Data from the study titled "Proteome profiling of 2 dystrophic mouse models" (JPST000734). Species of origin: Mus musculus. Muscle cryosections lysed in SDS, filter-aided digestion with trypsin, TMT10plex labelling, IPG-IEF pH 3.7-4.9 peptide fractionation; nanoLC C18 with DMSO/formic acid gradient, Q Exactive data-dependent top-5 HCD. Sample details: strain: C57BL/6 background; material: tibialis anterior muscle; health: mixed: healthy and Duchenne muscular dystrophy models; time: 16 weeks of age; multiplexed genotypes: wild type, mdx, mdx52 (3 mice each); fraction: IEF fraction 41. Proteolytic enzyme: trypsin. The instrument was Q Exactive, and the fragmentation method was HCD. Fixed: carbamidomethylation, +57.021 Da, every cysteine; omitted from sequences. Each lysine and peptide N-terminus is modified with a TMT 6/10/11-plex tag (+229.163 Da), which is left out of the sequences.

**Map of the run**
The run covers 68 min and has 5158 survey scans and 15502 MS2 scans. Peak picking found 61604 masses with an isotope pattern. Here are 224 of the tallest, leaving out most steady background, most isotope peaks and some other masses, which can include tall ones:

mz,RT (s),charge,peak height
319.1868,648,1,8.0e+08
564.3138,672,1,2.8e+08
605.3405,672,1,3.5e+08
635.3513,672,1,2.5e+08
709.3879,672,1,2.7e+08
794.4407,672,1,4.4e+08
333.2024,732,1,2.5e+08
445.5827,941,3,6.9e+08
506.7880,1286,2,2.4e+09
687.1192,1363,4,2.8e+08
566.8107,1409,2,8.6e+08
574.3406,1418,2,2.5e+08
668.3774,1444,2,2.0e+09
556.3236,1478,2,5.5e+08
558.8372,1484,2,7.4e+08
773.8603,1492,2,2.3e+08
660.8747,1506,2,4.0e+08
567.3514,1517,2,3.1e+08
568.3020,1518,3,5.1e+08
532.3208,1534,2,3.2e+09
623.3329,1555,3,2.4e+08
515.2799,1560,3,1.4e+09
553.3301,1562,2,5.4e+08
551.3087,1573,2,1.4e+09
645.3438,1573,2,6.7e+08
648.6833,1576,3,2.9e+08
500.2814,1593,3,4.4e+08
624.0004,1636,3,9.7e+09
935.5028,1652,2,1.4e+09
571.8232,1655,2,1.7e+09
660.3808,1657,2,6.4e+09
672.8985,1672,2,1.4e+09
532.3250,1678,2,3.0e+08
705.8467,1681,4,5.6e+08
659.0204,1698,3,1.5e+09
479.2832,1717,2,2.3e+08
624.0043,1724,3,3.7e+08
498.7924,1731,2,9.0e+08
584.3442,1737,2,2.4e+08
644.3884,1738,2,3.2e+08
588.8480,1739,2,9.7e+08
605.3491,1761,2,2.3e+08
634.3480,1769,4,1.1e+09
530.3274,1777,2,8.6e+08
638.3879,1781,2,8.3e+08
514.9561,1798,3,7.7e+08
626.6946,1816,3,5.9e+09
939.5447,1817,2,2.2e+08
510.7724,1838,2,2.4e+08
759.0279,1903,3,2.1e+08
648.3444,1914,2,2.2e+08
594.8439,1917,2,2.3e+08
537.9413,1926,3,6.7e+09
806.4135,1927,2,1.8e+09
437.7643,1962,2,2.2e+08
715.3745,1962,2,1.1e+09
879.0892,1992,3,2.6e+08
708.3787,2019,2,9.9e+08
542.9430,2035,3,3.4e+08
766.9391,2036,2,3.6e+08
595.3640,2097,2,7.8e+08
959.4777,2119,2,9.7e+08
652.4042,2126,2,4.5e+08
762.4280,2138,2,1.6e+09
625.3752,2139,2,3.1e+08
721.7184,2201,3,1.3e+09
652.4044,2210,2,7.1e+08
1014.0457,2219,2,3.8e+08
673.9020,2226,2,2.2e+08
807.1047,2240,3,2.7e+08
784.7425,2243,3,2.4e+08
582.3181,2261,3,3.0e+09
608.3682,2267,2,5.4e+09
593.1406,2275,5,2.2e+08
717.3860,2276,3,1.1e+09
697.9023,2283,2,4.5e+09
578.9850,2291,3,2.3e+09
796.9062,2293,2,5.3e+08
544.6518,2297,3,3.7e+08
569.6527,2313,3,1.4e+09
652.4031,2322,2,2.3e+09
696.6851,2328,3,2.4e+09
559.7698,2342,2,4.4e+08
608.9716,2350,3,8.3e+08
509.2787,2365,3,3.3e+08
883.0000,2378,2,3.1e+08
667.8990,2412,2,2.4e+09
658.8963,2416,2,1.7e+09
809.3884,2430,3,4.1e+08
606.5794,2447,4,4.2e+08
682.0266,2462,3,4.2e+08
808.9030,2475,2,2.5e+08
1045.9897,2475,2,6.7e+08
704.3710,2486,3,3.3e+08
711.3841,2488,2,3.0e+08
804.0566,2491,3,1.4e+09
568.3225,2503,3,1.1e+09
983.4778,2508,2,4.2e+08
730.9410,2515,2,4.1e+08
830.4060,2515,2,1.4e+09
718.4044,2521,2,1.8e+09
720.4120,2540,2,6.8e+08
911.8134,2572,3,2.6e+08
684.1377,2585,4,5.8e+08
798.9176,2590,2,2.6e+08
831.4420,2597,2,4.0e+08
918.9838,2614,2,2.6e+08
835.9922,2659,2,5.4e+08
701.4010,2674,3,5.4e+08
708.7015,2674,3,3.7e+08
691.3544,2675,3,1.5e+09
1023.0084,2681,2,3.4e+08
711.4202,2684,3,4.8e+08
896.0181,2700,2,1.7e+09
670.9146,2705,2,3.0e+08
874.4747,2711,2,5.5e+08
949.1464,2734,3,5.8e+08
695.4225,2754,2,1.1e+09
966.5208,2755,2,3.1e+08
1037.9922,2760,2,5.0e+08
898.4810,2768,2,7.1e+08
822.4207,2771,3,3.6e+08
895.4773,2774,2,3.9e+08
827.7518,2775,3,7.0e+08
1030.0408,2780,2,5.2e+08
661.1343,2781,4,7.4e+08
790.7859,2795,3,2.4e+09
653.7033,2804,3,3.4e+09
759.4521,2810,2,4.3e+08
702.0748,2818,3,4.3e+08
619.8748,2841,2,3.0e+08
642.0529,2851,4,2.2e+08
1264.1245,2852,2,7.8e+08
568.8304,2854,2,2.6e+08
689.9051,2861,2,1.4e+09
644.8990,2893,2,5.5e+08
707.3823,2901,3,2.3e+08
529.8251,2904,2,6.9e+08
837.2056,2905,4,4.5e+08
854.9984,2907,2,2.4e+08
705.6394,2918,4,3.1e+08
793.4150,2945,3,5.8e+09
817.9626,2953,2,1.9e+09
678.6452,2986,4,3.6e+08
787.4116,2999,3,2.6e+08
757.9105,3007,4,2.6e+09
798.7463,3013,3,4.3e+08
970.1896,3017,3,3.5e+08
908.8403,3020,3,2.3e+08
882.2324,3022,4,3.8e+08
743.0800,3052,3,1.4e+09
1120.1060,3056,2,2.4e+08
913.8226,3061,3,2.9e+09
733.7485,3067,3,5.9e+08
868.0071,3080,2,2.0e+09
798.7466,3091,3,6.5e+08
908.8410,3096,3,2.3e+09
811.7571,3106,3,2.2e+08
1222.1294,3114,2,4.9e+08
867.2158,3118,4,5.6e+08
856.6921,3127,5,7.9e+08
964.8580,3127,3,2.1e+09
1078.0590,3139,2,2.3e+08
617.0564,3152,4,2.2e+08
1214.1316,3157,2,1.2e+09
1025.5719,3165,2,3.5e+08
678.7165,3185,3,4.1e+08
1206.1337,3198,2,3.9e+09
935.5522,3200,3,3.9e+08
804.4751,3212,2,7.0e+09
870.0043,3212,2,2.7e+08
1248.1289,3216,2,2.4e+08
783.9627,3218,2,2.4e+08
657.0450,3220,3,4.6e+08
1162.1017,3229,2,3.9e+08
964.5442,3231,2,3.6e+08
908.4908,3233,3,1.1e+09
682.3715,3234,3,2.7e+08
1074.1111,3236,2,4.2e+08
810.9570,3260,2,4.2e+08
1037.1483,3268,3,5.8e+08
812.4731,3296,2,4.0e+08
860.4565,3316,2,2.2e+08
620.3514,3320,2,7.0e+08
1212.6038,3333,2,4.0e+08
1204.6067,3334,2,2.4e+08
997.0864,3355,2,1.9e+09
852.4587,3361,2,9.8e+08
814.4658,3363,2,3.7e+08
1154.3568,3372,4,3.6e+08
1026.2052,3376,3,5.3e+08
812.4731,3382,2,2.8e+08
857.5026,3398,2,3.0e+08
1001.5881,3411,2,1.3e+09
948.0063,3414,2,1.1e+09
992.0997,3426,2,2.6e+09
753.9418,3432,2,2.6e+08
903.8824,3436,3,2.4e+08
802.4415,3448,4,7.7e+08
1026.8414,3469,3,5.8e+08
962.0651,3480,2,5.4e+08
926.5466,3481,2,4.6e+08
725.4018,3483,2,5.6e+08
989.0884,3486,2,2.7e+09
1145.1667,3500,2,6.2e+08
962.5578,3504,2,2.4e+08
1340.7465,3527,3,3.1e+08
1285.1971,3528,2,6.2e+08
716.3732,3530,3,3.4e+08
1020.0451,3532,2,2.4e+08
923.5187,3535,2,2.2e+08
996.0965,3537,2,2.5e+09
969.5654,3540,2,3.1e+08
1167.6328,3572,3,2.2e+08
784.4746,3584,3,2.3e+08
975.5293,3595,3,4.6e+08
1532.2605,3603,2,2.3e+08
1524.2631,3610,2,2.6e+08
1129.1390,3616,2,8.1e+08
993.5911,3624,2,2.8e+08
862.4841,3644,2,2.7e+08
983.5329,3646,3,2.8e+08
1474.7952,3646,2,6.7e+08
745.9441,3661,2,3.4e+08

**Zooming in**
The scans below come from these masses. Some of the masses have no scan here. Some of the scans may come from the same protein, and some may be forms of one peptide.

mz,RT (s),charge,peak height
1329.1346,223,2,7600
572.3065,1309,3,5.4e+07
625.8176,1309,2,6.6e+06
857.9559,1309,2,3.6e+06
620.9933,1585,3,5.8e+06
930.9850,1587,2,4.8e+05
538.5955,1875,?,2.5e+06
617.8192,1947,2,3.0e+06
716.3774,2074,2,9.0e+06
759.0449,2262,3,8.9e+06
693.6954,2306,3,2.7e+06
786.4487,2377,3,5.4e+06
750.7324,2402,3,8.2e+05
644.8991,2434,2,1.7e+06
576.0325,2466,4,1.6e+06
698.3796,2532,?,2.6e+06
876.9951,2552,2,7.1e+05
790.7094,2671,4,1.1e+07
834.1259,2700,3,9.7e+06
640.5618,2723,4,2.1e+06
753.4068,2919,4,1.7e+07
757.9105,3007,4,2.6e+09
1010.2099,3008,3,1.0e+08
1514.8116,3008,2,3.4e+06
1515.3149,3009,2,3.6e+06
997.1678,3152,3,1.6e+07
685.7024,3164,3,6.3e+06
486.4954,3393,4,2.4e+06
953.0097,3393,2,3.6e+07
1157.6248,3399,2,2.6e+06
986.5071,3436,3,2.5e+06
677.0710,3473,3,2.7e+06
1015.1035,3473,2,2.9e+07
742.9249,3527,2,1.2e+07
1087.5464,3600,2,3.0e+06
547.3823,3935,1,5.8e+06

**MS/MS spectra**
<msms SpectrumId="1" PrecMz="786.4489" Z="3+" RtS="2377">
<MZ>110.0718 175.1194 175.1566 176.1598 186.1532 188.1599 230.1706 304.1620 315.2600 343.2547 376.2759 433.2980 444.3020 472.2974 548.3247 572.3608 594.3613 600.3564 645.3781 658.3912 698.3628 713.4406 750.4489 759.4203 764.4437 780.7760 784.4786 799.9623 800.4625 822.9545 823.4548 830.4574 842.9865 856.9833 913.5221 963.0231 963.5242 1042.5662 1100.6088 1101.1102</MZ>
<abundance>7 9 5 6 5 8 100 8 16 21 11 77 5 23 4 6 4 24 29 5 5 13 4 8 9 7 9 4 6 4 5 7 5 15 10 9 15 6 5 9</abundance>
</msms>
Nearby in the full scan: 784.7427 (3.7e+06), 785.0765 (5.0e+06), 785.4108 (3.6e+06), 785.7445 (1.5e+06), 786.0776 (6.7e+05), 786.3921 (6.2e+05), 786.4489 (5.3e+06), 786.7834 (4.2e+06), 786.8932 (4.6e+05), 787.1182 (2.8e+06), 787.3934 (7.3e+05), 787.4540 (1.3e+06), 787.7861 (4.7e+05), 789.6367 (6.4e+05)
Best match: LEQIAEEQKANPDGK
Assignment confidence: 99%
Lower-ranked matches: none in contention
Protein: RNA-binding protein Raly (Raly, Q64012)
Peak assignments:
230.17: cleaved tag
315.26: a1
343.25: b1
376.28: y1
433.30: y2
444.30: a2
472.30: b2
548.32: y3
572.36: a3
594.36: y7^2
600.36: b3
645.38: y4
658.39: y8^2
713.44: b4
759.42: y5
764.44: b9^2
780.78: prec-NH3^3
784.48: b5
799.96: b10^2
800.46: b10^2 13C
822.95: y11^2
823.45: y11^2 13C
830.46: y6
856.98: b11^2
913.52: b6
963.02: b13^2
963.52: b13^2 13C
1042.57: b7

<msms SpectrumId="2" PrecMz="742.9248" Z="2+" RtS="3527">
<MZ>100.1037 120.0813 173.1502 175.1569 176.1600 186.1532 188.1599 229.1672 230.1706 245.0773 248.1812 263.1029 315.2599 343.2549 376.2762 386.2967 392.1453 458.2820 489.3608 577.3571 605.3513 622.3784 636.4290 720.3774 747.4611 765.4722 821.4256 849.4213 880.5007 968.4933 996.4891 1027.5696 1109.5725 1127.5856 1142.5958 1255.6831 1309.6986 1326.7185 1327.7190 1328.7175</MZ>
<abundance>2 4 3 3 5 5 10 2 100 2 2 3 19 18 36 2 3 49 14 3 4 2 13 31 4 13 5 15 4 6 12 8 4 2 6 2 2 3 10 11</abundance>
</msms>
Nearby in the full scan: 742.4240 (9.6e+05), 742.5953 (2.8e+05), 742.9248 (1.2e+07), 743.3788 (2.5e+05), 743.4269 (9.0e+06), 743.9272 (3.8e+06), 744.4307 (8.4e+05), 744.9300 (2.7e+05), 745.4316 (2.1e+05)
Best match: IDFDEFLK
Assignment confidence: 99%
Lower-ranked matches: none in contention
Protein: Troponin C, skeletal muscle (Tnnc2, P20801)
Peak assignments:
120.08: imm(F)
230.17: cleaved tag
245.08: internal DE
263.10: internal DF
315.26: a1
343.25: b1
376.28: y1
392.15: internal FDE
458.28: b2
489.36: y2
577.36: a3
605.35: b3
636.43: y3
720.38: b4
747.46: y4-H2O
765.47: y4
821.43: a5
849.42: b5
880.50: y5
968.49: a6
996.49: b6
1027.57: y6
1109.57: b7
1142.60: y7

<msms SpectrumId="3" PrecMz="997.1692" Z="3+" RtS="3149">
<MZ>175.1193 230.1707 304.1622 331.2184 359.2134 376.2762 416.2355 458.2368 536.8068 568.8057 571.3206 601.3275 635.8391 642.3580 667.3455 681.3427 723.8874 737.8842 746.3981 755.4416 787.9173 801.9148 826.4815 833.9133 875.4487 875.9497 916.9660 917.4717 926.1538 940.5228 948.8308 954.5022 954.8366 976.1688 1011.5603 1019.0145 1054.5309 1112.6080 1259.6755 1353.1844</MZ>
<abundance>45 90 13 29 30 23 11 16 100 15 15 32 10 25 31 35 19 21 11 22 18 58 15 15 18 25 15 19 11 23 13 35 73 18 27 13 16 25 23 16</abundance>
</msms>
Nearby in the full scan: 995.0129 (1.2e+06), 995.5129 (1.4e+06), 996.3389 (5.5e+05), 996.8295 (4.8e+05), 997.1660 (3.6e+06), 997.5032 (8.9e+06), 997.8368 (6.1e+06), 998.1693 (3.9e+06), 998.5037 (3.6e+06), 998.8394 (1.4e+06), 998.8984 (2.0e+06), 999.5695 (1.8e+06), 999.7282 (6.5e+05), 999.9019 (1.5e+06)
Best match: EGM[+15.9949]TKDECLQFTANALALAM[+15.9949]ER
Assignment confidence: 90%
Lower-ranked matches: none in contention
Protein: Proteasome subunit beta type-6 (Psmb6, Q60692)
Peak assignments:
175.12: y1
230.17: cleaved tag
304.16: y2
331.22: a1
359.21: b1
416.24: b2
458.24: y4-CH4SO
568.81: b6^2
571.32: y5-CH4SO
642.36: y6-CH4SO
755.44: y7-CH4SO
826.48: y8-CH4SO
833.91: b10^2
940.52: y9-CH4SO
1011.56: y10-CH4SO
1112.61: y11-CH4SO
1259.68: y12-CH4SO

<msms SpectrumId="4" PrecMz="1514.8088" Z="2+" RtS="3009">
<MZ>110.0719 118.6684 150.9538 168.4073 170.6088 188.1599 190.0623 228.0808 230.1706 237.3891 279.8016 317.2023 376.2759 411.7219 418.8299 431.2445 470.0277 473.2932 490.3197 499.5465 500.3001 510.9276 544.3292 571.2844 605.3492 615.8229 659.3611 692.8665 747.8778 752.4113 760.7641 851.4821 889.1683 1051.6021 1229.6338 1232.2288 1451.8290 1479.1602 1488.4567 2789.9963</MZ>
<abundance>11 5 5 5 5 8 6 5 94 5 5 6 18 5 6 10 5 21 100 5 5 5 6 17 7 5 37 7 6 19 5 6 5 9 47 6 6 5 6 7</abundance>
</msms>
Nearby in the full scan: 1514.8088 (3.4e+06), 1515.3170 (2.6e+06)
Best match: SNIDRLEGDHQLLQESLVFDNK
Assignment confidence: 99%
Lower-ranked matches: none in contention
Protein: Alpha-actinin-3 (Actn3, O88990)
Peak assignments:
110.07: imm(H)
230.17: cleaved tag
317.20: b1
376.28: y1
431.24: b2
473.29: y2-NH3
490.32: y2
544.33: b3
605.35: y3
659.36: b4
747.88: b11^2
752.41: y4
851.48: y5
1051.60: y7
1229.63: b9

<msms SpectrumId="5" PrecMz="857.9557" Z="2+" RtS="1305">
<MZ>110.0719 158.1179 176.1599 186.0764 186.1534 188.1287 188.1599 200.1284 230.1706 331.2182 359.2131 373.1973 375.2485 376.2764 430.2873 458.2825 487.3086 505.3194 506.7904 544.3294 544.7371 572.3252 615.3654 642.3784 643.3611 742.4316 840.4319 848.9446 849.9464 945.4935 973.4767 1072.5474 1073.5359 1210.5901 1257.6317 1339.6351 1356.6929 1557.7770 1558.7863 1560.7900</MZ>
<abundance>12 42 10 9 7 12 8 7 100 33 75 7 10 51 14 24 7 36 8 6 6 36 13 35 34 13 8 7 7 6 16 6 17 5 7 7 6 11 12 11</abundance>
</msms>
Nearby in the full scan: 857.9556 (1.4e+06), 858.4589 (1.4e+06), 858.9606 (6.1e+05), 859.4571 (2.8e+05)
Best match: EVNAVDSEHEK
Assignment confidence: 99%
Lower-ranked matches: none in contention
Protein: Insulin-degrading enzyme (Ide, Q9JHR7)
Peak assignments:
110.07: imm(H)
230.17: cleaved tag
331.22: a1
359.21: b1
376.28: y1
430.29: a2
458.28: b2
487.31: y2-H2O
505.32: y2
544.33: a3
572.33: b3
615.37: a4
642.38: y3
643.36: b4
742.43: b5
840.43: b6-NH3
848.94: prec-H2O^2
973.48: y6
1072.55: y7
1073.54: b8
1210.59: b9
1257.63: y9
1339.64: b10
1356.69: y10

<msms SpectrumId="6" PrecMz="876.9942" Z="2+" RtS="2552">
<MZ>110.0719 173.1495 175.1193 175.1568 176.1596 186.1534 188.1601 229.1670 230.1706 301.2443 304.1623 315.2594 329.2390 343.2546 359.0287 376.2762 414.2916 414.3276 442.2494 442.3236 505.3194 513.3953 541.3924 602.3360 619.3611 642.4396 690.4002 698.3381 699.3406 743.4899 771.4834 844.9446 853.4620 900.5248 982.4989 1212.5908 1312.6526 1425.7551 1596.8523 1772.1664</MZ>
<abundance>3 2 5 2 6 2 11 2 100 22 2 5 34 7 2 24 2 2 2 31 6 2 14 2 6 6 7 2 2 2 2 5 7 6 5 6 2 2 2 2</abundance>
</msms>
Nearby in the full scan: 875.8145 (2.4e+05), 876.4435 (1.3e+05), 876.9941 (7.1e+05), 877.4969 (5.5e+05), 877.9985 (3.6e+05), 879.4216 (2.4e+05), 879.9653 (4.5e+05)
Best match: VIVTEEYANEK
Assignment confidence: 99%
Lower-ranked matches: none in contention
Protein: Cholesterol transporter ABCA5 (Abca5, Q8K448)
Peak assignments:
230.17: cleaved tag
301.24: a1
329.24: b1
376.28: y1
414.33: a2
442.32: b2
505.32: y2
513.40: a3
541.39: b3
602.34: y3-NH3
619.36: y3
642.44: b4
690.40: y4
743.49: a5
771.48: b5
853.46: y5
900.52: b6
982.50: y6
1212.59: y8

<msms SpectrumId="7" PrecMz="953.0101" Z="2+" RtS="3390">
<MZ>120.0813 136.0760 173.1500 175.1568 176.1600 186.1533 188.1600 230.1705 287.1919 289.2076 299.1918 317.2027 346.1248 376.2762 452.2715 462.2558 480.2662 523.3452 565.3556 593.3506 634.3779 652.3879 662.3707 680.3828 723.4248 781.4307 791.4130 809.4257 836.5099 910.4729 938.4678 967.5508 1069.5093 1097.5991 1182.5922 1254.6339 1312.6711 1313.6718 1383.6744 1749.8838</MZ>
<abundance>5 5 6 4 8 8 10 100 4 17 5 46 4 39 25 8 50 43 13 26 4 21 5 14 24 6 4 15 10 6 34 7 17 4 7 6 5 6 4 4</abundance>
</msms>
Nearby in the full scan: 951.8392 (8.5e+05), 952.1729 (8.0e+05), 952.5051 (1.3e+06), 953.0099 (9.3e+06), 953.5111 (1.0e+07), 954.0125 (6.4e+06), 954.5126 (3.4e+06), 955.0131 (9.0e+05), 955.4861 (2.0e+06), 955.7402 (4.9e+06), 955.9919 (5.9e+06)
Best match: SYLSEEMIAEFK
Assignment confidence: 99%
Lower-ranked matches: none in contention
Protein: Troponin C, skeletal muscle (Tnnc2, P20801)
Peak assignments:
120.08: imm(F)
136.08: imm(Y)
230.17: cleaved tag
289.21: a1
317.20: b1
346.12: internal SEE
376.28: y1
452.27: a2
462.26: b2-H2O
480.27: b2
523.35: y2
565.36: a3
593.35: b3
634.38: y3-H2O
652.39: y3
662.37: b4-H2O
680.38: b4
723.42: y4
781.43: a5
791.41: b5-H2O
809.43: b5
836.51: y5
910.47: a6
938.47: b6
967.55: y6
1069.51: b7
1182.59: b8
1312.67: y9
1313.67: y9 13C

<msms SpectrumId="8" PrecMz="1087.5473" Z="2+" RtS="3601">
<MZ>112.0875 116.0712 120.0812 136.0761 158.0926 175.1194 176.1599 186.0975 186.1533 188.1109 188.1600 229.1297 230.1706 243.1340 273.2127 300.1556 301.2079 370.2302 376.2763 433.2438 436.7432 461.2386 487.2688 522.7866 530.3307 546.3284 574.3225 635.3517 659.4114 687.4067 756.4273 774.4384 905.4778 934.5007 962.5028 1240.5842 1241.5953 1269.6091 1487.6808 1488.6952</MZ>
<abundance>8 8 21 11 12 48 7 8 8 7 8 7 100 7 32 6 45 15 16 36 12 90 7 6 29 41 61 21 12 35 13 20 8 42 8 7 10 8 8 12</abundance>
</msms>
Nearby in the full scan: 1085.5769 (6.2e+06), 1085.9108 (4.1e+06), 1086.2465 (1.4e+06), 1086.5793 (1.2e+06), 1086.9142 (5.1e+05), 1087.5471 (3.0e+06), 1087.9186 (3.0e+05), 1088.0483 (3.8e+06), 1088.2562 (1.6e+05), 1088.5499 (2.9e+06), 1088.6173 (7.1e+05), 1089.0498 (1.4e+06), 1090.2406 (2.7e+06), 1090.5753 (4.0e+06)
Best match: ACLISMGYDLGEVE[+14.0157]FAR
Assignment confidence: 85%
Lower-ranked matches: anything else (confidence 15%)
Protein: Alpha-actinin-3 (Actn3, O88990)
Peak assignments:
112.09: imm(R-NH3)
120.08: imm(F)
136.08: imm(Y)
158.09: y1-NH3
175.12: y1
229.13: y2-NH3
230.17: cleaved tag
243.13: internal VE[+14.0157]
273.21: a1
300.16: internal LGE
301.21: b1
433.24: a2
461.24: b2
546.33: a3
574.32: b3
635.35: y5
659.41: a4
687.41: b4
756.43: b5-H2O
774.44: b5
905.48: b6
934.50: y8
962.50: b7
1240.58: b9
1241.60: b9 13C
1269.61: y11
1487.68: y13
1488.70: y13 13C

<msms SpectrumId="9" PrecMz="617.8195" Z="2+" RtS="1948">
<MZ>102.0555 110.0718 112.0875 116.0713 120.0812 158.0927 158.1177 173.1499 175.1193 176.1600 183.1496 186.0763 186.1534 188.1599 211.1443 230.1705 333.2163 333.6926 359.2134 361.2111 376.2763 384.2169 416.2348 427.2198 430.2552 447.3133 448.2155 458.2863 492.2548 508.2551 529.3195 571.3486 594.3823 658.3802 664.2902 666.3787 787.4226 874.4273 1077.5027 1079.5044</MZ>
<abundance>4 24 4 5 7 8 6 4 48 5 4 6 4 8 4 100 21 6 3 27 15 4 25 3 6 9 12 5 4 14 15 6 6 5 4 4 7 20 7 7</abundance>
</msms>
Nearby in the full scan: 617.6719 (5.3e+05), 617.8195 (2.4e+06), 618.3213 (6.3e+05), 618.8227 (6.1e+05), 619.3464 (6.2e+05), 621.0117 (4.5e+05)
Best match: MPLSEASDR
Assignment confidence: 99%
Lower-ranked matches: none in contention
Protein: Ribosome-releasing factor 2, mitochondrial (Gfm2, Q8R2Q4)
Peak assignments:
102.06: imm(E)
112.09: imm(R-NH3)
158.09: y1-NH3
175.12: y1
230.17: cleaved tag
333.22: a1
361.21: b1
427.22: internal PLSE
448.22: y4
571.35: b3
658.38: b4
664.29: y6
787.42: b5
874.43: y8

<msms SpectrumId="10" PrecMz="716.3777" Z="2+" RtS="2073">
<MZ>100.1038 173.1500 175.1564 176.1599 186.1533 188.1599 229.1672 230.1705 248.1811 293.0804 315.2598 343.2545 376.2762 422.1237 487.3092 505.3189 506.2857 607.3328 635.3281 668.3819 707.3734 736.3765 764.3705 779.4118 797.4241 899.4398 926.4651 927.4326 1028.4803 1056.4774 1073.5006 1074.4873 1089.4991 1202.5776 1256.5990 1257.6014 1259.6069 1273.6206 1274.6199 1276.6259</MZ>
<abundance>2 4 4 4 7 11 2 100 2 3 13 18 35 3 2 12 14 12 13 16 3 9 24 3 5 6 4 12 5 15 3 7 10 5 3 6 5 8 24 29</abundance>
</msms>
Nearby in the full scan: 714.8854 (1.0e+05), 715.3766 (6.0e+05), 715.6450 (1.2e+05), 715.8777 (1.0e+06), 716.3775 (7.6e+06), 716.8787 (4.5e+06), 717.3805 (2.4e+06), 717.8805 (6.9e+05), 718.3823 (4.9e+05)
Best match: LM[+31.9898]EEYEK
Assignment confidence: 90%
Lower-ranked matches: none in contention
Protein: Alpha-actinin-3 (Actn3, O88990)
Peak assignments:
230.17: cleaved tag
293.08: internal M[+31.9898]E
315.26: a1
343.25: b1
376.28: y1
422.12: internal M[+31.9898]EE
487.31: y2-H2O
505.32: y2
506.29: b2
607.33: a3
635.33: b3
668.38: y3
707.37: prec-H2O^2
736.38: a4
764.37: b4
779.41: y4-H2O
797.42: y4
899.44: a5
926.47: y5
927.43: b5
1028.48: a6
1056.48: b6
1089.50: y6

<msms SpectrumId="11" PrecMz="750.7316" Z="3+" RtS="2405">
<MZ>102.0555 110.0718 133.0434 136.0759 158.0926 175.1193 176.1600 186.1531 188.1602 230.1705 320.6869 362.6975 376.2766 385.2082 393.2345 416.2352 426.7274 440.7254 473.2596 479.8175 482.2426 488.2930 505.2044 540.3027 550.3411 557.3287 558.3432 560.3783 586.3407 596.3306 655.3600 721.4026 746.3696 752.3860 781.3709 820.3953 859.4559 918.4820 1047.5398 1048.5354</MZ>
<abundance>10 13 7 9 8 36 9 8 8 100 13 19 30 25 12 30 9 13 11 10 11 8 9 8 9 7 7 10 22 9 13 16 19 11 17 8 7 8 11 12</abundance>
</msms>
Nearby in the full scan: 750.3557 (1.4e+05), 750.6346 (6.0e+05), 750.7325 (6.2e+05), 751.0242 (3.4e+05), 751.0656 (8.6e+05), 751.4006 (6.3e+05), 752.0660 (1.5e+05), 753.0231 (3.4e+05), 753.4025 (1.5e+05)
Best match: ADGLCLAESETVNKER
Assignment confidence: 99%
Lower-ranked matches: none in contention
Protein: Ankyrin repeat and LEM domain-containing protein 2 (Ankle2, Q6P1H6)
Peak assignments:
102.06: imm(E)
133.04: imm(C(cam))
158.09: y1-NH3
175.12: y1
230.17: cleaved tag
416.24: b2
473.26: b3
488.29: y6^2
558.34: a4
586.34: b4
596.33: y8^2
746.37: b5
859.46: b6

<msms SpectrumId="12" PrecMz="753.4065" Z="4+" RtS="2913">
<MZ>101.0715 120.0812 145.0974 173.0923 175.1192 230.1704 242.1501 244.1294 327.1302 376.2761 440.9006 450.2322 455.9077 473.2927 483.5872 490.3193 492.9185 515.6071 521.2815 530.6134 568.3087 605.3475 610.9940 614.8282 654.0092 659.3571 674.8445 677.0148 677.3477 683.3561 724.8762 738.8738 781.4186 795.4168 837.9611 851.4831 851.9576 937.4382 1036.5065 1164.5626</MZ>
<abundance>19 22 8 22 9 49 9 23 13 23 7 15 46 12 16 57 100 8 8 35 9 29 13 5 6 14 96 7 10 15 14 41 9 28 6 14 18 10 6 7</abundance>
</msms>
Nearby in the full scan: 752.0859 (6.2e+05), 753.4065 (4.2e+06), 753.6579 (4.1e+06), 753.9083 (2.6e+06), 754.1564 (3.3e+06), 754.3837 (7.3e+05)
Relative to scan 4, this peptide measures about 18.01 Da lighter. The peaks in common include scan 4's b4, y1, y2, y3 and y5. Moved by the same mass, divided by the ion's charge: that scan's b11^2 to 738.87.
Best match: SNIDRLEGD[-18.0106]HQLLQESLVFDNK
Assignment confidence: 70%
Lower-ranked matches: SNIDRLE[-18.0106]GDHQLLQESLVFDNK (confidence 15%); anything else (confidence 15%)
Protein: Alpha-actinin-3 (Actn3, O88990), if the peptide is right
Peak assignments (top candidate):
101.07: imm(Q)
120.08: imm(F)
230.17: cleaved tag
242.15: internal QL
376.28: y1
450.23: b10^3
473.29: y2-NH3
490.32: y2
492.92: b11^3
530.61: b12^3
568.31: b13^3
605.35: y3
610.99: b14^3
654.01: b15^3
659.36: b4
674.84: b10^2
738.87: b11^2
795.42: b12^2
851.48: y5
851.96: b13^2

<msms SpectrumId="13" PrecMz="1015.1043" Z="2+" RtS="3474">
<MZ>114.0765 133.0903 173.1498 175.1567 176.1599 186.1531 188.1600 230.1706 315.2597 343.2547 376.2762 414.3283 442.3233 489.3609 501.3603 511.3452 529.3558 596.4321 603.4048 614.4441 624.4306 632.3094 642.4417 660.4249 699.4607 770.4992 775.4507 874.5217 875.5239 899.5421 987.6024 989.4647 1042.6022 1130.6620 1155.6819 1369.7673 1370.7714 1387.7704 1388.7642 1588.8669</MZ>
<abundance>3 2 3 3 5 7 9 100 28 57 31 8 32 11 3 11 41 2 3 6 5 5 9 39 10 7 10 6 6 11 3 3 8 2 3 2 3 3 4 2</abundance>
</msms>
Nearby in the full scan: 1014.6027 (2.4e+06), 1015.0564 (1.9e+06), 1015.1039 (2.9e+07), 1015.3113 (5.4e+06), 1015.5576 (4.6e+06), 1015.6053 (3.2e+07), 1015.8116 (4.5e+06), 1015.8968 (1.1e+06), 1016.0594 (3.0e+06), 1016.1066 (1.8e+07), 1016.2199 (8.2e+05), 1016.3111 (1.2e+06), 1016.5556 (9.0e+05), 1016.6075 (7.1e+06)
Best match: LVSIGAEE[+14.0157]IVDGNLK
Assignment confidence: 90%
Lower-ranked matches: none in contention
Protein: Alpha-actinin-3 (Actn3, O88990)
Peak assignments:
230.17: cleaved tag
315.26: a1
343.25: b1
376.28: y1
414.33: a2
442.32: b2
489.36: y2
501.36: a3
511.35: b3-H2O
529.36: b3
603.40: y3
614.44: a4
624.43: b4-H2O
642.44: b4
660.42: y4
699.46: b5
770.50: b6
775.45: y5
874.52: y6
875.52: y6 13C
899.54: b7
987.60: y7
1042.60: b8
1130.66: y8
1155.68: b9
1369.77: b11
1370.77: b11 13C
1387.77: y11
1388.76: y11 13C

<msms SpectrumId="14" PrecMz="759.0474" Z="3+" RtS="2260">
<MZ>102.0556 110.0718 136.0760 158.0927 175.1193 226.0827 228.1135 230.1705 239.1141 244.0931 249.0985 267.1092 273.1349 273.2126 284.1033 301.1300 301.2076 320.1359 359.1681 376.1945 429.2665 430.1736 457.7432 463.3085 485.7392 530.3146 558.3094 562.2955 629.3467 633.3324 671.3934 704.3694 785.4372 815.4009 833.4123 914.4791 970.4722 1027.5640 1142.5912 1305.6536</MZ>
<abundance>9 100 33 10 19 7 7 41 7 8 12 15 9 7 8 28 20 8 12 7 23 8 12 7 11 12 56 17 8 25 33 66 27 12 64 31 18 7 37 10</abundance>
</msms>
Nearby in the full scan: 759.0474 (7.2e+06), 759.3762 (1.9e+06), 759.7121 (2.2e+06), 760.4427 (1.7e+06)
Best match: AQELNELDYHEAASVNSR
Assignment confidence: 99%
Lower-ranked matches: none in contention
Protein: Alpha-actinin-3 (Actn3, O88990)
Peak assignments:
102.06: imm(E)
110.07: imm(H)
136.08: imm(Y)
158.09: y1-NH3
175.12: y1
226.08: internal NE-H2O
230.17: cleaved tag
239.11: internal HE-CO
244.09: internal NE
249.10: internal HE-H2O
267.11: internal HE
273.13: y5-NH3^2
273.21: a1
301.13: internal YH
301.21: b1
359.17: y3-NH3
376.19: y3
429.27: b2
430.17: internal YHE
485.74: y9^2
530.31: a3
558.31: b3
562.30: y5
633.33: y6
671.39: b4
704.37: y7
785.44: b5
815.40: y8-H2O
833.41: y8
914.48: b6
970.47: y9
1027.56: b7
1142.59: b8
1305.65: b9

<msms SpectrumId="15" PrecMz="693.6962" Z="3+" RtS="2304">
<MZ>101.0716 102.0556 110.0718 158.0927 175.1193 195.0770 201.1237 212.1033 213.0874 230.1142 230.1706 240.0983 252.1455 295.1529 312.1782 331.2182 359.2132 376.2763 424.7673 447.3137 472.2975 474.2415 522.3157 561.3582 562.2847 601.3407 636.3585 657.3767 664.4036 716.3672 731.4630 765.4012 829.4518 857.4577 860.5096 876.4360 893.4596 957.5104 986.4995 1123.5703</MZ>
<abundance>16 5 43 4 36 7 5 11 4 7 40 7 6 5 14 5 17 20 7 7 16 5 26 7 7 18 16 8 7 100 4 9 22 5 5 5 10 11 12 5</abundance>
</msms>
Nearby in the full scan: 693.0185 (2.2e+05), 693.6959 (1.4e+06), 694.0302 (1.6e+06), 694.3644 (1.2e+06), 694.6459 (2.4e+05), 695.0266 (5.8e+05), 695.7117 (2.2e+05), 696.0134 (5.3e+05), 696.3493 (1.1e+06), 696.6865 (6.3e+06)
Best match: ELEDLQTQQENPLHR
Assignment confidence: 99%
Lower-ranked matches: none in contention
Protein: Selenoprotein N (Selenon, D3Z2R5)
Peak assignments:
101.07: imm(Q)
102.06: imm(E)
110.07: imm(H)
158.09: y1-NH3
175.12: y1
212.10: internal NP
230.11: internal QT
230.17: cleaved tag
295.15: y2-NH3
312.18: y2
331.22: a1
359.21: b1
472.30: b2
522.32: y4
601.34: b3
636.36: y5
716.37: b4
765.40: y6
829.45: b5
876.44: y7-NH3
893.46: y7
957.51: b6

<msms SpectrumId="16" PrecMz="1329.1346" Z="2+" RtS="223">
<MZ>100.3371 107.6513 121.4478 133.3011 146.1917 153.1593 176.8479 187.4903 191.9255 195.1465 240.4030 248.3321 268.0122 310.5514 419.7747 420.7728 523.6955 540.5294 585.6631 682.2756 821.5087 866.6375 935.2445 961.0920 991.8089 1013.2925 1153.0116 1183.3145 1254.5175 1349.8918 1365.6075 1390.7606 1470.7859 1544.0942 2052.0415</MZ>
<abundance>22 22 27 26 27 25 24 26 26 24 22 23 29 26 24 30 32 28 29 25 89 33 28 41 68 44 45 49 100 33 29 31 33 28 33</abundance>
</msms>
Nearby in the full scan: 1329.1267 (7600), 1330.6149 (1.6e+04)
Best match: none found

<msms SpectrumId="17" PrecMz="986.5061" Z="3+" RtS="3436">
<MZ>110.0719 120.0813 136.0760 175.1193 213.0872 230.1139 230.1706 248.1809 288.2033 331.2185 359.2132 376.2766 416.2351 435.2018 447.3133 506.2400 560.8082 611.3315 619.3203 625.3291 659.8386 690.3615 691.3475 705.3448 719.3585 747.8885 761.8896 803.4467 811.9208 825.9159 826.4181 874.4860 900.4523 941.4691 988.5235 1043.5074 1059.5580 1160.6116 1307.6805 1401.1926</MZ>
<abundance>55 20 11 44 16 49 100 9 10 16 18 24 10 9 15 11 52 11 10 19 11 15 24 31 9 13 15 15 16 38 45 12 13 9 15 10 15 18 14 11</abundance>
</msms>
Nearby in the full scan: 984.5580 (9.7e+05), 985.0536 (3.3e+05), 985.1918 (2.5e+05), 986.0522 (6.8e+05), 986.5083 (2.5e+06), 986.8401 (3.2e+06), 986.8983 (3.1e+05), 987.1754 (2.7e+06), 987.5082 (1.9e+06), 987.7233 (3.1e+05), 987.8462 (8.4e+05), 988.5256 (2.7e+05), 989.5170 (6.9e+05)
Relative to scan 3, this peptide measures about 31.99 Da lighter. Shared peaks include scan 3's b1, b2 and y1.
Best match: EGMTKDECLQFTANALALAMER
Assignment confidence: 99%
Lower-ranked matches: none in contention
Protein: Proteasome subunit beta type-6 (Psmb6, Q60692)
Peak assignments:
120.08: imm(F)
175.12: y1
230.17: cleaved tag
331.22: a1
359.21: b1
416.24: b2
435.20: y3
506.24: y4
560.81: b6^2
619.32: y5
625.33: b7^2
690.36: y6
705.34: b8^2
761.89: b9^2
803.45: y7
825.92: b10^2
826.42: b10^2 13C
874.49: y8
941.47: b12-NH3^2
988.52: y9
1059.56: y10
1160.61: y11
1307.68: y12

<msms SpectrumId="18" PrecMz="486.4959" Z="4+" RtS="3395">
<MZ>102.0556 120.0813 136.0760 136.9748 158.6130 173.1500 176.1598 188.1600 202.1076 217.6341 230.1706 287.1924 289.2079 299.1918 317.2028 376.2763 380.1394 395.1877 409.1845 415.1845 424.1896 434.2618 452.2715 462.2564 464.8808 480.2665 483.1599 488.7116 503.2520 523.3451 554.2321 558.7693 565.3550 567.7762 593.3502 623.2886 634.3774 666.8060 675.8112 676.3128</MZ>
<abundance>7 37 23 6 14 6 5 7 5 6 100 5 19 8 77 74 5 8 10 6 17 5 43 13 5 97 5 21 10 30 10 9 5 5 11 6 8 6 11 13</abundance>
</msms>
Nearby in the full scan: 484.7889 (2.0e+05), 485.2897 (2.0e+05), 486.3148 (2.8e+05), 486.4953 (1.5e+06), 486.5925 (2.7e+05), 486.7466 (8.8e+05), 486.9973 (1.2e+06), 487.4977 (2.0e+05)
Best match: none found

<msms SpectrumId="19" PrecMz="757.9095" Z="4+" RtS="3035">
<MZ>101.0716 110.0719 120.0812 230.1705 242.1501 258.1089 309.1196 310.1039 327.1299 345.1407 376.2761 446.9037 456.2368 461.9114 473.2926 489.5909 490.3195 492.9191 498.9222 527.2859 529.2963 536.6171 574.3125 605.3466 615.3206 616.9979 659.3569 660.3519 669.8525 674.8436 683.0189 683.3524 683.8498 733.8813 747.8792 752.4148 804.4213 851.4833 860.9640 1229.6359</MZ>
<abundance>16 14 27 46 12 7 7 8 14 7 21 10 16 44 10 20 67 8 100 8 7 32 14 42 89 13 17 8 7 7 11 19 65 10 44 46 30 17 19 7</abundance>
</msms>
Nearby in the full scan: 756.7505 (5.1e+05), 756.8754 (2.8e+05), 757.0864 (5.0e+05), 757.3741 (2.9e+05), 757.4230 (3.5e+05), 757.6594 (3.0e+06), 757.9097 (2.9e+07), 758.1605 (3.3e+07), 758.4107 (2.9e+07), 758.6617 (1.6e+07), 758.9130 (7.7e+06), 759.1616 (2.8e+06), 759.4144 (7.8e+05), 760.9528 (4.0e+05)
Same neutral mass as scan 4, in a different charge state and at about the same time. Shared peaks include scan 4's b4, b9, b11^2, y1, y2, y3, y4 and y5.
Best match: SNIDRLEGDHQLLQESLVFDNK
Assignment confidence: 99%
Lower-ranked matches: none in contention
Protein: Alpha-actinin-3 (Actn3, O88990)
Peak assignments:
101.07: imm(Q)
110.07: imm(H)
120.08: imm(F)
230.17: cleaved tag
242.15: internal QL
258.11: internal QE
327.13: internal QES-H2O
345.14: internal QES
376.28: y1
456.24: b10^3
473.29: y2-NH3
490.32: y2
498.92: b11^3
529.30: b7^2
536.62: b12^3
574.31: b13^3
605.35: y3
615.32: b9^2
617.00: b14^3
659.36: b4
674.84: b10-H2O^2
683.85: b10^2
747.88: b11^2
752.41: y4
804.42: b12^2
851.48: y5
860.96: b13^2
1229.64: b9

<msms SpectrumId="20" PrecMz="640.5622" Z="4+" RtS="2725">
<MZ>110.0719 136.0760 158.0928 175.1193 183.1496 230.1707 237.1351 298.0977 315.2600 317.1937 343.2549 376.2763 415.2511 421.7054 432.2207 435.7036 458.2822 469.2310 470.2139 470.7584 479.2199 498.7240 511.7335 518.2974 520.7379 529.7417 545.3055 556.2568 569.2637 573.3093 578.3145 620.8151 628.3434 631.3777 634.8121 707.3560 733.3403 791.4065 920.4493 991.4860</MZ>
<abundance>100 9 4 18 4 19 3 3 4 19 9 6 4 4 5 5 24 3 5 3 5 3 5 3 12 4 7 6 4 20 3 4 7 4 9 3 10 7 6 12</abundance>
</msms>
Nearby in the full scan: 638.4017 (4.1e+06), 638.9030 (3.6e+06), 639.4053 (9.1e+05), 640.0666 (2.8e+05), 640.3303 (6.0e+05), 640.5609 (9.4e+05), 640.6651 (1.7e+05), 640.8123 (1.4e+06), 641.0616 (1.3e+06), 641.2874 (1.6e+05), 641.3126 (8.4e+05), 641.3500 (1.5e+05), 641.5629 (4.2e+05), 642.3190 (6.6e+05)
Best match: LDN[+0.9840]CHSTPLHVAEYM[+15.9949]LDAAR
Assignment confidence: 95%
Lower-ranked matches: none in contention
Protein: Glycogen debranching enzyme (Agl, F8VPN4)
Peak assignments:
110.07: imm(H)
136.08: imm(Y)
158.09: y1-NH3
175.12: y1
230.17: cleaved tag
237.14: internal HV
298.10: internal CH
315.26: a1
317.19: y3
343.25: b1
432.22: y4
435.70: b5^2
458.28: b2
469.23: b10^3
470.21: b6-H2O^2
479.22: b6^2
520.74: b7-H2O^2
529.74: b7^2
545.31: y5
569.26: b8-H2O^2
573.31: b3
628.34: y6-CH4SO
634.81: b9^2
733.34: b4
791.41: y7-CH4SO
920.45: y8-CH4SO
991.49: y9-CH4SO

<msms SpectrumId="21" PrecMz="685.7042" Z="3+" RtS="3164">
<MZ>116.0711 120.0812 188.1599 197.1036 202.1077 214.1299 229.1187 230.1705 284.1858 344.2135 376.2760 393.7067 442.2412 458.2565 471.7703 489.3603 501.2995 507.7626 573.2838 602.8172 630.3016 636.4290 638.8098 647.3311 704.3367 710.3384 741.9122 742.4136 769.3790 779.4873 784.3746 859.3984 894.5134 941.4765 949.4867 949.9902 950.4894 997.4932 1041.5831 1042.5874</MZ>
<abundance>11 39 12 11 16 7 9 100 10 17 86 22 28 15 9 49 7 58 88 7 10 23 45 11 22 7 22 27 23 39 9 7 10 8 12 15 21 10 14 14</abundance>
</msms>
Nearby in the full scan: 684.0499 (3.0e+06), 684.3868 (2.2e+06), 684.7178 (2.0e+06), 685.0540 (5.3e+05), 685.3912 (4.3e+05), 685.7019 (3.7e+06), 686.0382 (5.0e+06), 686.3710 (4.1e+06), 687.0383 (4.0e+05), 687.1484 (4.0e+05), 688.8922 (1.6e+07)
Relative to scan 2, the neutral mass is about 570.26 Da heavier. Shared peaks include that scan's y1, y2 and y3.
Best match: NNDGRIDFDE[+14.0157]FLK
Assignment confidence: 90%
Lower-ranked matches: none in contention
Protein: Troponin C, skeletal muscle (Tnnc2, P20801)
Peak assignments:
120.08: imm(F)
214.13: internal GR
229.12: internal ID
230.17: cleaved tag
344.21: b1
376.28: y1
393.71: b5^2
442.24: internal DGRI
458.26: b2
489.36: y2
507.76: b7^2
573.28: b3
630.30: b4
636.43: y3
638.81: b9^2
710.34: b10^2
741.91: y10^2
742.41: y10^2 13C
769.38: b5-NH3
779.49: y4
894.51: y5
997.49: b7-NH3
1041.58: y6
1042.59: y6 13C

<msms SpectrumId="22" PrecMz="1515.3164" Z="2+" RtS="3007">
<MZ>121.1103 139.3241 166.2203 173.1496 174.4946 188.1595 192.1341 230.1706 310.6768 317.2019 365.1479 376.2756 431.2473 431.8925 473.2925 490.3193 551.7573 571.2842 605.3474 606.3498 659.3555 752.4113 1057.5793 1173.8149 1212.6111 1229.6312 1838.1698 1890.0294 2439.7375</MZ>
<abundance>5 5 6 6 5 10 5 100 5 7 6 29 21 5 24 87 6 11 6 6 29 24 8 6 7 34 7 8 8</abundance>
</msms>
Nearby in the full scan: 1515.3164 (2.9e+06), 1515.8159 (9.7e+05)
Best match: SNIDRLEGDHQLLQESLVFDNK via the M+1 peak
Assignment confidence: 90%
Lower-ranked matches: none in contention
Protein: Alpha-actinin-3 (Actn3, O88990)
Peak assignments:
230.17: cleaved tag
317.20: b1
376.28: y1
431.25: b2
473.29: y2-NH3
490.32: y2
605.35: y3
606.35: y3 13C
659.36: b4
752.41: y4
1057.58: b7
1212.61: b9-NH3
1229.63: b9

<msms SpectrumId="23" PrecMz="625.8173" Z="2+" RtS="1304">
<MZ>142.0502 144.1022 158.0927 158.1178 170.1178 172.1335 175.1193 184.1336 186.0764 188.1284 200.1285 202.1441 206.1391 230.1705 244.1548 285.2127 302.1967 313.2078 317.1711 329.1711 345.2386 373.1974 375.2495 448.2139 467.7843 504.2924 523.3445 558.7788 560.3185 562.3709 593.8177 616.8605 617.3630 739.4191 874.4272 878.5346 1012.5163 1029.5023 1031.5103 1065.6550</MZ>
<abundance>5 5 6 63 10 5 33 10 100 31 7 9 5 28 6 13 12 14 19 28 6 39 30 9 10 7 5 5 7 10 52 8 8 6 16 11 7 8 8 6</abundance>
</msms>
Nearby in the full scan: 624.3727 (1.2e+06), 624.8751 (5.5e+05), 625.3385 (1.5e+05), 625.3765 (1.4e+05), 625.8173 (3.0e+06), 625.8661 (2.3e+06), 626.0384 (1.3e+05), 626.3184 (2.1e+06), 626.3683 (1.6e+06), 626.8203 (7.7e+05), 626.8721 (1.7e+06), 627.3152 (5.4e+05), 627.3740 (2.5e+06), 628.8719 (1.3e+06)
Relative to scan 9, the neutral mass is about 16.00 Da heavier. Recurring here: that scan's y1, y4 and y8.
Best match: M[+15.9949]PLSEASDR
Assignment confidence: 90%
Lower-ranked matches: none in contention
Protein: Ribosome-releasing factor 2, mitochondrial (Gfm2, Q8R2Q4)
Peak assignments:
158.09: y1-NH3
175.12: y1
230.17: cleaved tag
448.21: y4
523.34: b3-CH4SO
593.82: prec-CH4SO^2
739.42: b5-CH4SO
874.43: y8
1012.52: b8-CH4SO

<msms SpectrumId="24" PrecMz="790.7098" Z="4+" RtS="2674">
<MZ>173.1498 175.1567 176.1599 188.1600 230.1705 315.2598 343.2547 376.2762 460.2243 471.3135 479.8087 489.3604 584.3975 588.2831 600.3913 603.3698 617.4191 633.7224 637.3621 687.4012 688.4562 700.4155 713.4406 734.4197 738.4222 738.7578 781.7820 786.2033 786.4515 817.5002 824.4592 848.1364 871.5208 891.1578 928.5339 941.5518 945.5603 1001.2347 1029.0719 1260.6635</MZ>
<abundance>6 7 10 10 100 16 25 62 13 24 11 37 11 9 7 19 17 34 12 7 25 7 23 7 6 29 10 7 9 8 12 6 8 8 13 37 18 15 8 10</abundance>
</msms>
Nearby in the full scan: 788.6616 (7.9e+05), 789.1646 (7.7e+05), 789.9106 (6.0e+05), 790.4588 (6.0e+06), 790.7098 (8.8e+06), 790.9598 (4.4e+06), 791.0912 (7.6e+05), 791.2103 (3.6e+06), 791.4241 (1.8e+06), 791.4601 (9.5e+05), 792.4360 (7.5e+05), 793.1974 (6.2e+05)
Best match: LQLEIDQKKDAEDQEAQLK via the M+1 peak
Assignment confidence: 99%
Lower-ranked matches: none in contention
Protein: Nuclear migration protein nudC (Nudc, O35685)
Peak assignments:
230.17: cleaved tag
315.26: a1
343.25: b1
376.28: y1
471.31: b2
489.36: y2
584.40: b3
600.39: y3-NH3
617.42: y3
633.72: b10^3
688.46: y4
700.42: b12^3
713.44: b4
738.76: b13^3
786.20: prec-NH3^4
786.45: prec-NH3^4 13C
817.50: y5
824.46: b15^3
848.14: b16^3
941.55: b6
945.56: y6
1260.66: y9

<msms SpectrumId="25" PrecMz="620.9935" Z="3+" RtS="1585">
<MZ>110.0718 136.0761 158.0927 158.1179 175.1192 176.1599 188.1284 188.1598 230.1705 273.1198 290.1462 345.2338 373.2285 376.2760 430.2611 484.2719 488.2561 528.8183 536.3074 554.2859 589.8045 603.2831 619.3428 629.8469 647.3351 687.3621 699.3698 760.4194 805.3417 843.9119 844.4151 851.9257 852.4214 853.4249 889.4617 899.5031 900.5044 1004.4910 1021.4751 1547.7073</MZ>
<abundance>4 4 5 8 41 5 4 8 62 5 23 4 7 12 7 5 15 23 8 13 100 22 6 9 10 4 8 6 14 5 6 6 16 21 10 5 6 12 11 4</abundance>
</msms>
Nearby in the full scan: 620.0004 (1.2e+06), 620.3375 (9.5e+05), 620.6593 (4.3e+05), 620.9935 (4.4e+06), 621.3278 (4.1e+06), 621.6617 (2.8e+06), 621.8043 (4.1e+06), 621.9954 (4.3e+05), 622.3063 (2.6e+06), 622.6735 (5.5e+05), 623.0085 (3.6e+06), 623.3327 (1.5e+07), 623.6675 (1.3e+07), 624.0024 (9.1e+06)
Best match: E[+14.0157]DDSDKYCK
Assignment confidence: 90%
Lower-ranked matches: none in contention
Protein: Glycogen debranching enzyme (Agl, F8VPN4)
Peak assignments:
136.08: imm(Y)
230.17: cleaved tag
345.23: a1
373.23: b1
376.28: y1
488.26: b2
528.82: y4^2
536.31: y2
603.28: b3
629.85: y6^2
687.36: y7^2
699.37: y3
805.34: b5

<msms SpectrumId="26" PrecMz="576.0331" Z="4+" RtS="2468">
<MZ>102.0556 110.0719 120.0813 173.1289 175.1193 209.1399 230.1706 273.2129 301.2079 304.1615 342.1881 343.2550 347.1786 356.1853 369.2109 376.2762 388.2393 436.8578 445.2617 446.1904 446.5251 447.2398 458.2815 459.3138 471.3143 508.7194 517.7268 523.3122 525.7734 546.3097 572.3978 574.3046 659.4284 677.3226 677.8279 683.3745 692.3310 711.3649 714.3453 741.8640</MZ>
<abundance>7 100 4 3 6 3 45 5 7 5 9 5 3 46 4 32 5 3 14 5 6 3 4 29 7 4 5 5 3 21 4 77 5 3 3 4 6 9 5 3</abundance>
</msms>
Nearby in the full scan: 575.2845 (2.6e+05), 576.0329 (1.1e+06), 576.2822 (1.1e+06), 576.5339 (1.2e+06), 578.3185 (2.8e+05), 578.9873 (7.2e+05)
Best match: ASGEHVTEEEIESLM[+15.9949]K with a potassium ion in place of a proton (+37.956 Da) (unlocalised)
Assignment confidence: 40%
Lower-ranked matches: anything else (confidence 60%)
Protein: Troponin C, skeletal muscle (Tnnc2, P20801), if the peptide is right
Peak assignments:
102.06: imm(E)
110.07: imm(H)
230.17: cleaved tag
273.21: a1
301.21: b1
347.18: b5-H2O^2
356.19: b5^2
376.28: y1
388.24: b2
445.26: b3
447.24: b7-H2O^2
459.31: y2-CH4SO
523.31: y2
546.31: a4
572.40: y3-CH4SO
574.30: b4
659.43: y4-CH4SO
711.36: b5

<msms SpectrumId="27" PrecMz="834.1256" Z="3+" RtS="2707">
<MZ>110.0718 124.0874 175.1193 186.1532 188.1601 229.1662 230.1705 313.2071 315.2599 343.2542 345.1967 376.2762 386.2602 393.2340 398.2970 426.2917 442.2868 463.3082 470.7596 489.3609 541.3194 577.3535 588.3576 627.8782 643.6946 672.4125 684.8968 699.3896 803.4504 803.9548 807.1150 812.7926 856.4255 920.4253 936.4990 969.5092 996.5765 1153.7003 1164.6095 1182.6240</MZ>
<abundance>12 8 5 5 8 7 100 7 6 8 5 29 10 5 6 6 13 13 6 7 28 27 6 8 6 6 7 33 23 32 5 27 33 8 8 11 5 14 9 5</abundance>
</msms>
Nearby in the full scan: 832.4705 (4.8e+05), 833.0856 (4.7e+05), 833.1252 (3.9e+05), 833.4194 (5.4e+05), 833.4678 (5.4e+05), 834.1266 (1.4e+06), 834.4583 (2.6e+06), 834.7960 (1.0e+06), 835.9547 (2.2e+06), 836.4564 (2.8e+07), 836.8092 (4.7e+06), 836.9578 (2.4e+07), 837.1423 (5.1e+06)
Best match: M[+15.9949]LDAEDIVNTPKPD[-18.0106]EK
Assignment confidence: 30%
Lower-ranked matches: M[+15.9949]LDAEDIVNTPKPDE[-18.0106]K (confidence 5%); anything else (confidence 65%)
Protein: Alpha-actinin-3 (Actn3, O88990), if the peptide is right
Peak assignments (top candidate):
230.17: cleaved tag
376.28: y1
426.29: b2-CH4SO
541.32: b3-CH4SO
577.35: y6^2
627.88: y7^2
684.90: y8^2
699.39: y4
812.79: prec-CH4SO^3
856.43: b6-CH4SO
920.43: b6
969.51: b7-CH4SO
1153.70: y6
1182.62: b9-CH4SO

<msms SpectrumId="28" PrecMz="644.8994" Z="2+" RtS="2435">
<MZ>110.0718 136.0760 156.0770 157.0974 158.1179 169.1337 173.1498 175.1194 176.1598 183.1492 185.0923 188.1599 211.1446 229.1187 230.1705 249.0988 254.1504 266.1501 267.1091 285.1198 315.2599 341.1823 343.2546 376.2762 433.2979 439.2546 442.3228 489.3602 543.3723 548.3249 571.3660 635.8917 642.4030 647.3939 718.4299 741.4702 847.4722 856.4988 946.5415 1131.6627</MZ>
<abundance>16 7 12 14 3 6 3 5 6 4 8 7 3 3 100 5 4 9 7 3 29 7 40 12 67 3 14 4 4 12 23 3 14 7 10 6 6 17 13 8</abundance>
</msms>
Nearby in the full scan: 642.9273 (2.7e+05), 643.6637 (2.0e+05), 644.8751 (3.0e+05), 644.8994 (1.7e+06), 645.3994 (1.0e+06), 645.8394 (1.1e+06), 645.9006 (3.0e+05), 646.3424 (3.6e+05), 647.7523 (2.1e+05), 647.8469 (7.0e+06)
Best match: IVEAVDGK
Assignment confidence: 50%
Lower-ranked matches: LVEAVDGK (confidence 50%)
Protein: Procollagen galactosyltransferase 1 (Colgalt1, Q8K297) (or a close relative)
Peak assignments (top candidate):
229.12: internal VE
230.17: cleaved tag
315.26: a1
343.25: b1
376.28: y1
433.30: y2
442.32: b2
543.37: a3
548.32: y3
571.37: b3
635.89: prec-H2O^2
642.40: b4
647.39: y4
718.43: y5
741.47: b5
847.47: y6
856.50: b6
946.54: y7

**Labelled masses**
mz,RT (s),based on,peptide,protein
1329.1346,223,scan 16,unknown,-
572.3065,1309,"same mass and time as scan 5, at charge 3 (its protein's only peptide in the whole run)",EVNAVDSEHEK,Ide (rests on one peptide)
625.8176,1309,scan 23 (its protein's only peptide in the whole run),M[+15.9949]PLSEASDR,Gfm2 (rests on one peptide)
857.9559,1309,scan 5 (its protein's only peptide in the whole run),EVNAVDSEHEK,Ide (rests on one peptide)
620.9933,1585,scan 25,E[+14.0157]DDSDKYCK,Agl
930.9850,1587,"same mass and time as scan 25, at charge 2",E[+14.0157]DDSDKYCK,Agl
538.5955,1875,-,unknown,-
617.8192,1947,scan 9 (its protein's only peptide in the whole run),MPLSEASDR,Gfm2 (rests on one peptide)
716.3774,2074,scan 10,LM[+31.9898]EEYEK,Actn3
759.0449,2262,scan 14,AQELNELDYHEAASVNSR,Actn3
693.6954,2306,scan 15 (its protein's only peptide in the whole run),ELEDLQTQQENPLHR,Selenon (rests on one peptide)
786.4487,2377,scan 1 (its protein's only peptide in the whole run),LEQIAEEQKANPDGK,Raly (rests on one peptide)
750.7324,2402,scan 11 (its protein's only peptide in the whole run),ADGLCLAESETVNKER,Ankle2 (rests on one peptide)
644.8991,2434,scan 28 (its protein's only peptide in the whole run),IVEAVDGK (I or L uncertain),Colgalt1 (or a close relative) (rests on one peptide)
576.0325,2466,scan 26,ASGEHVTEEEIESLM[+15.9949]K with a potassium ion in place of a proton (+37.956 Da); the site is not settled (only a guess),"Tnnc2, if the peptide is right"
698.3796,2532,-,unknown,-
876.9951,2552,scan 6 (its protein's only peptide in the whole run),VIVTEEYANEK,Abca5 (rests on one peptide)
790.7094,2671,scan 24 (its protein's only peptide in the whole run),LQLEIDQKKDAEDQEAQLK via the M+1 peak,Nudc (rests on one peptide)
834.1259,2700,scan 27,M[+15.9949]LDAEDIVNTPKPD[-18.0106]EK (only a guess),"Actn3, if the peptide is right"
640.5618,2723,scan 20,LDN[+0.9840]CHSTPLHVAEYM[+15.9949]LDAAR,Agl
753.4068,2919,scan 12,SNIDRLEGD[-18.0106]HQLLQESLVFDNK (uncertain),"Actn3, if the peptide is right"
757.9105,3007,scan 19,SNIDRLEGDHQLLQESLVFDNK,Actn3
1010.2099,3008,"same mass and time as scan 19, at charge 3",SNIDRLEGDHQLLQESLVFDNK,Actn3
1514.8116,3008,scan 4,SNIDRLEGDHQLLQESLVFDNK,Actn3
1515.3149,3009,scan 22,SNIDRLEGDHQLLQESLVFDNK via the M+1 peak,Actn3
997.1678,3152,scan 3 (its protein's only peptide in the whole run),EGM[+15.9949]TKDECLQFTANALALAM[+15.9949]ER,Psmb6 (rests on one peptide)
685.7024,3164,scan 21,NNDGRIDFDE[+14.0157]FLK,Tnnc2
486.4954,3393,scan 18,unknown,-
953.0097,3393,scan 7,SYLSEEMIAEFK,Tnnc2
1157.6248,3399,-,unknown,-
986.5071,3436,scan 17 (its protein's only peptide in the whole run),EGMTKDECLQFTANALALAMER,Psmb6 (rests on one peptide)
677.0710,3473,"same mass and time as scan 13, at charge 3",LVSIGAEE[+14.0157]IVDGNLK,Actn3
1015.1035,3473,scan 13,LVSIGAEE[+14.0157]IVDGNLK,Actn3
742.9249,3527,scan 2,IDFDEFLK,Tnnc2
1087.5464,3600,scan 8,ACLISMGYDLGEVE[+14.0157]FAR,Actn3
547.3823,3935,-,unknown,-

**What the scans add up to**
- Scans 2, 7 and 21: 3 peptides of Troponin C, skeletal muscle (Tnnc2, P20801). These scans cover residues 10-21 and 142-154 of its 160 residues. Scan 26 may belong here too.
- Scans 4, 8, 10, 13, 14, 19 and 22: 5 peptides of Alpha-actinin-3 (Actn3, O88990). These scans cover residues 120-134, 288-294, 471-488, 696-717 and 786-802 of its 900 residues. Scans 12 and 27 may belong here too.
- Scans 20 and 25: 2 peptides of Glycogen debranching enzyme (Agl, F8VPN4). These scans cover residues 74-82 and 525-544 of its 1532 residues.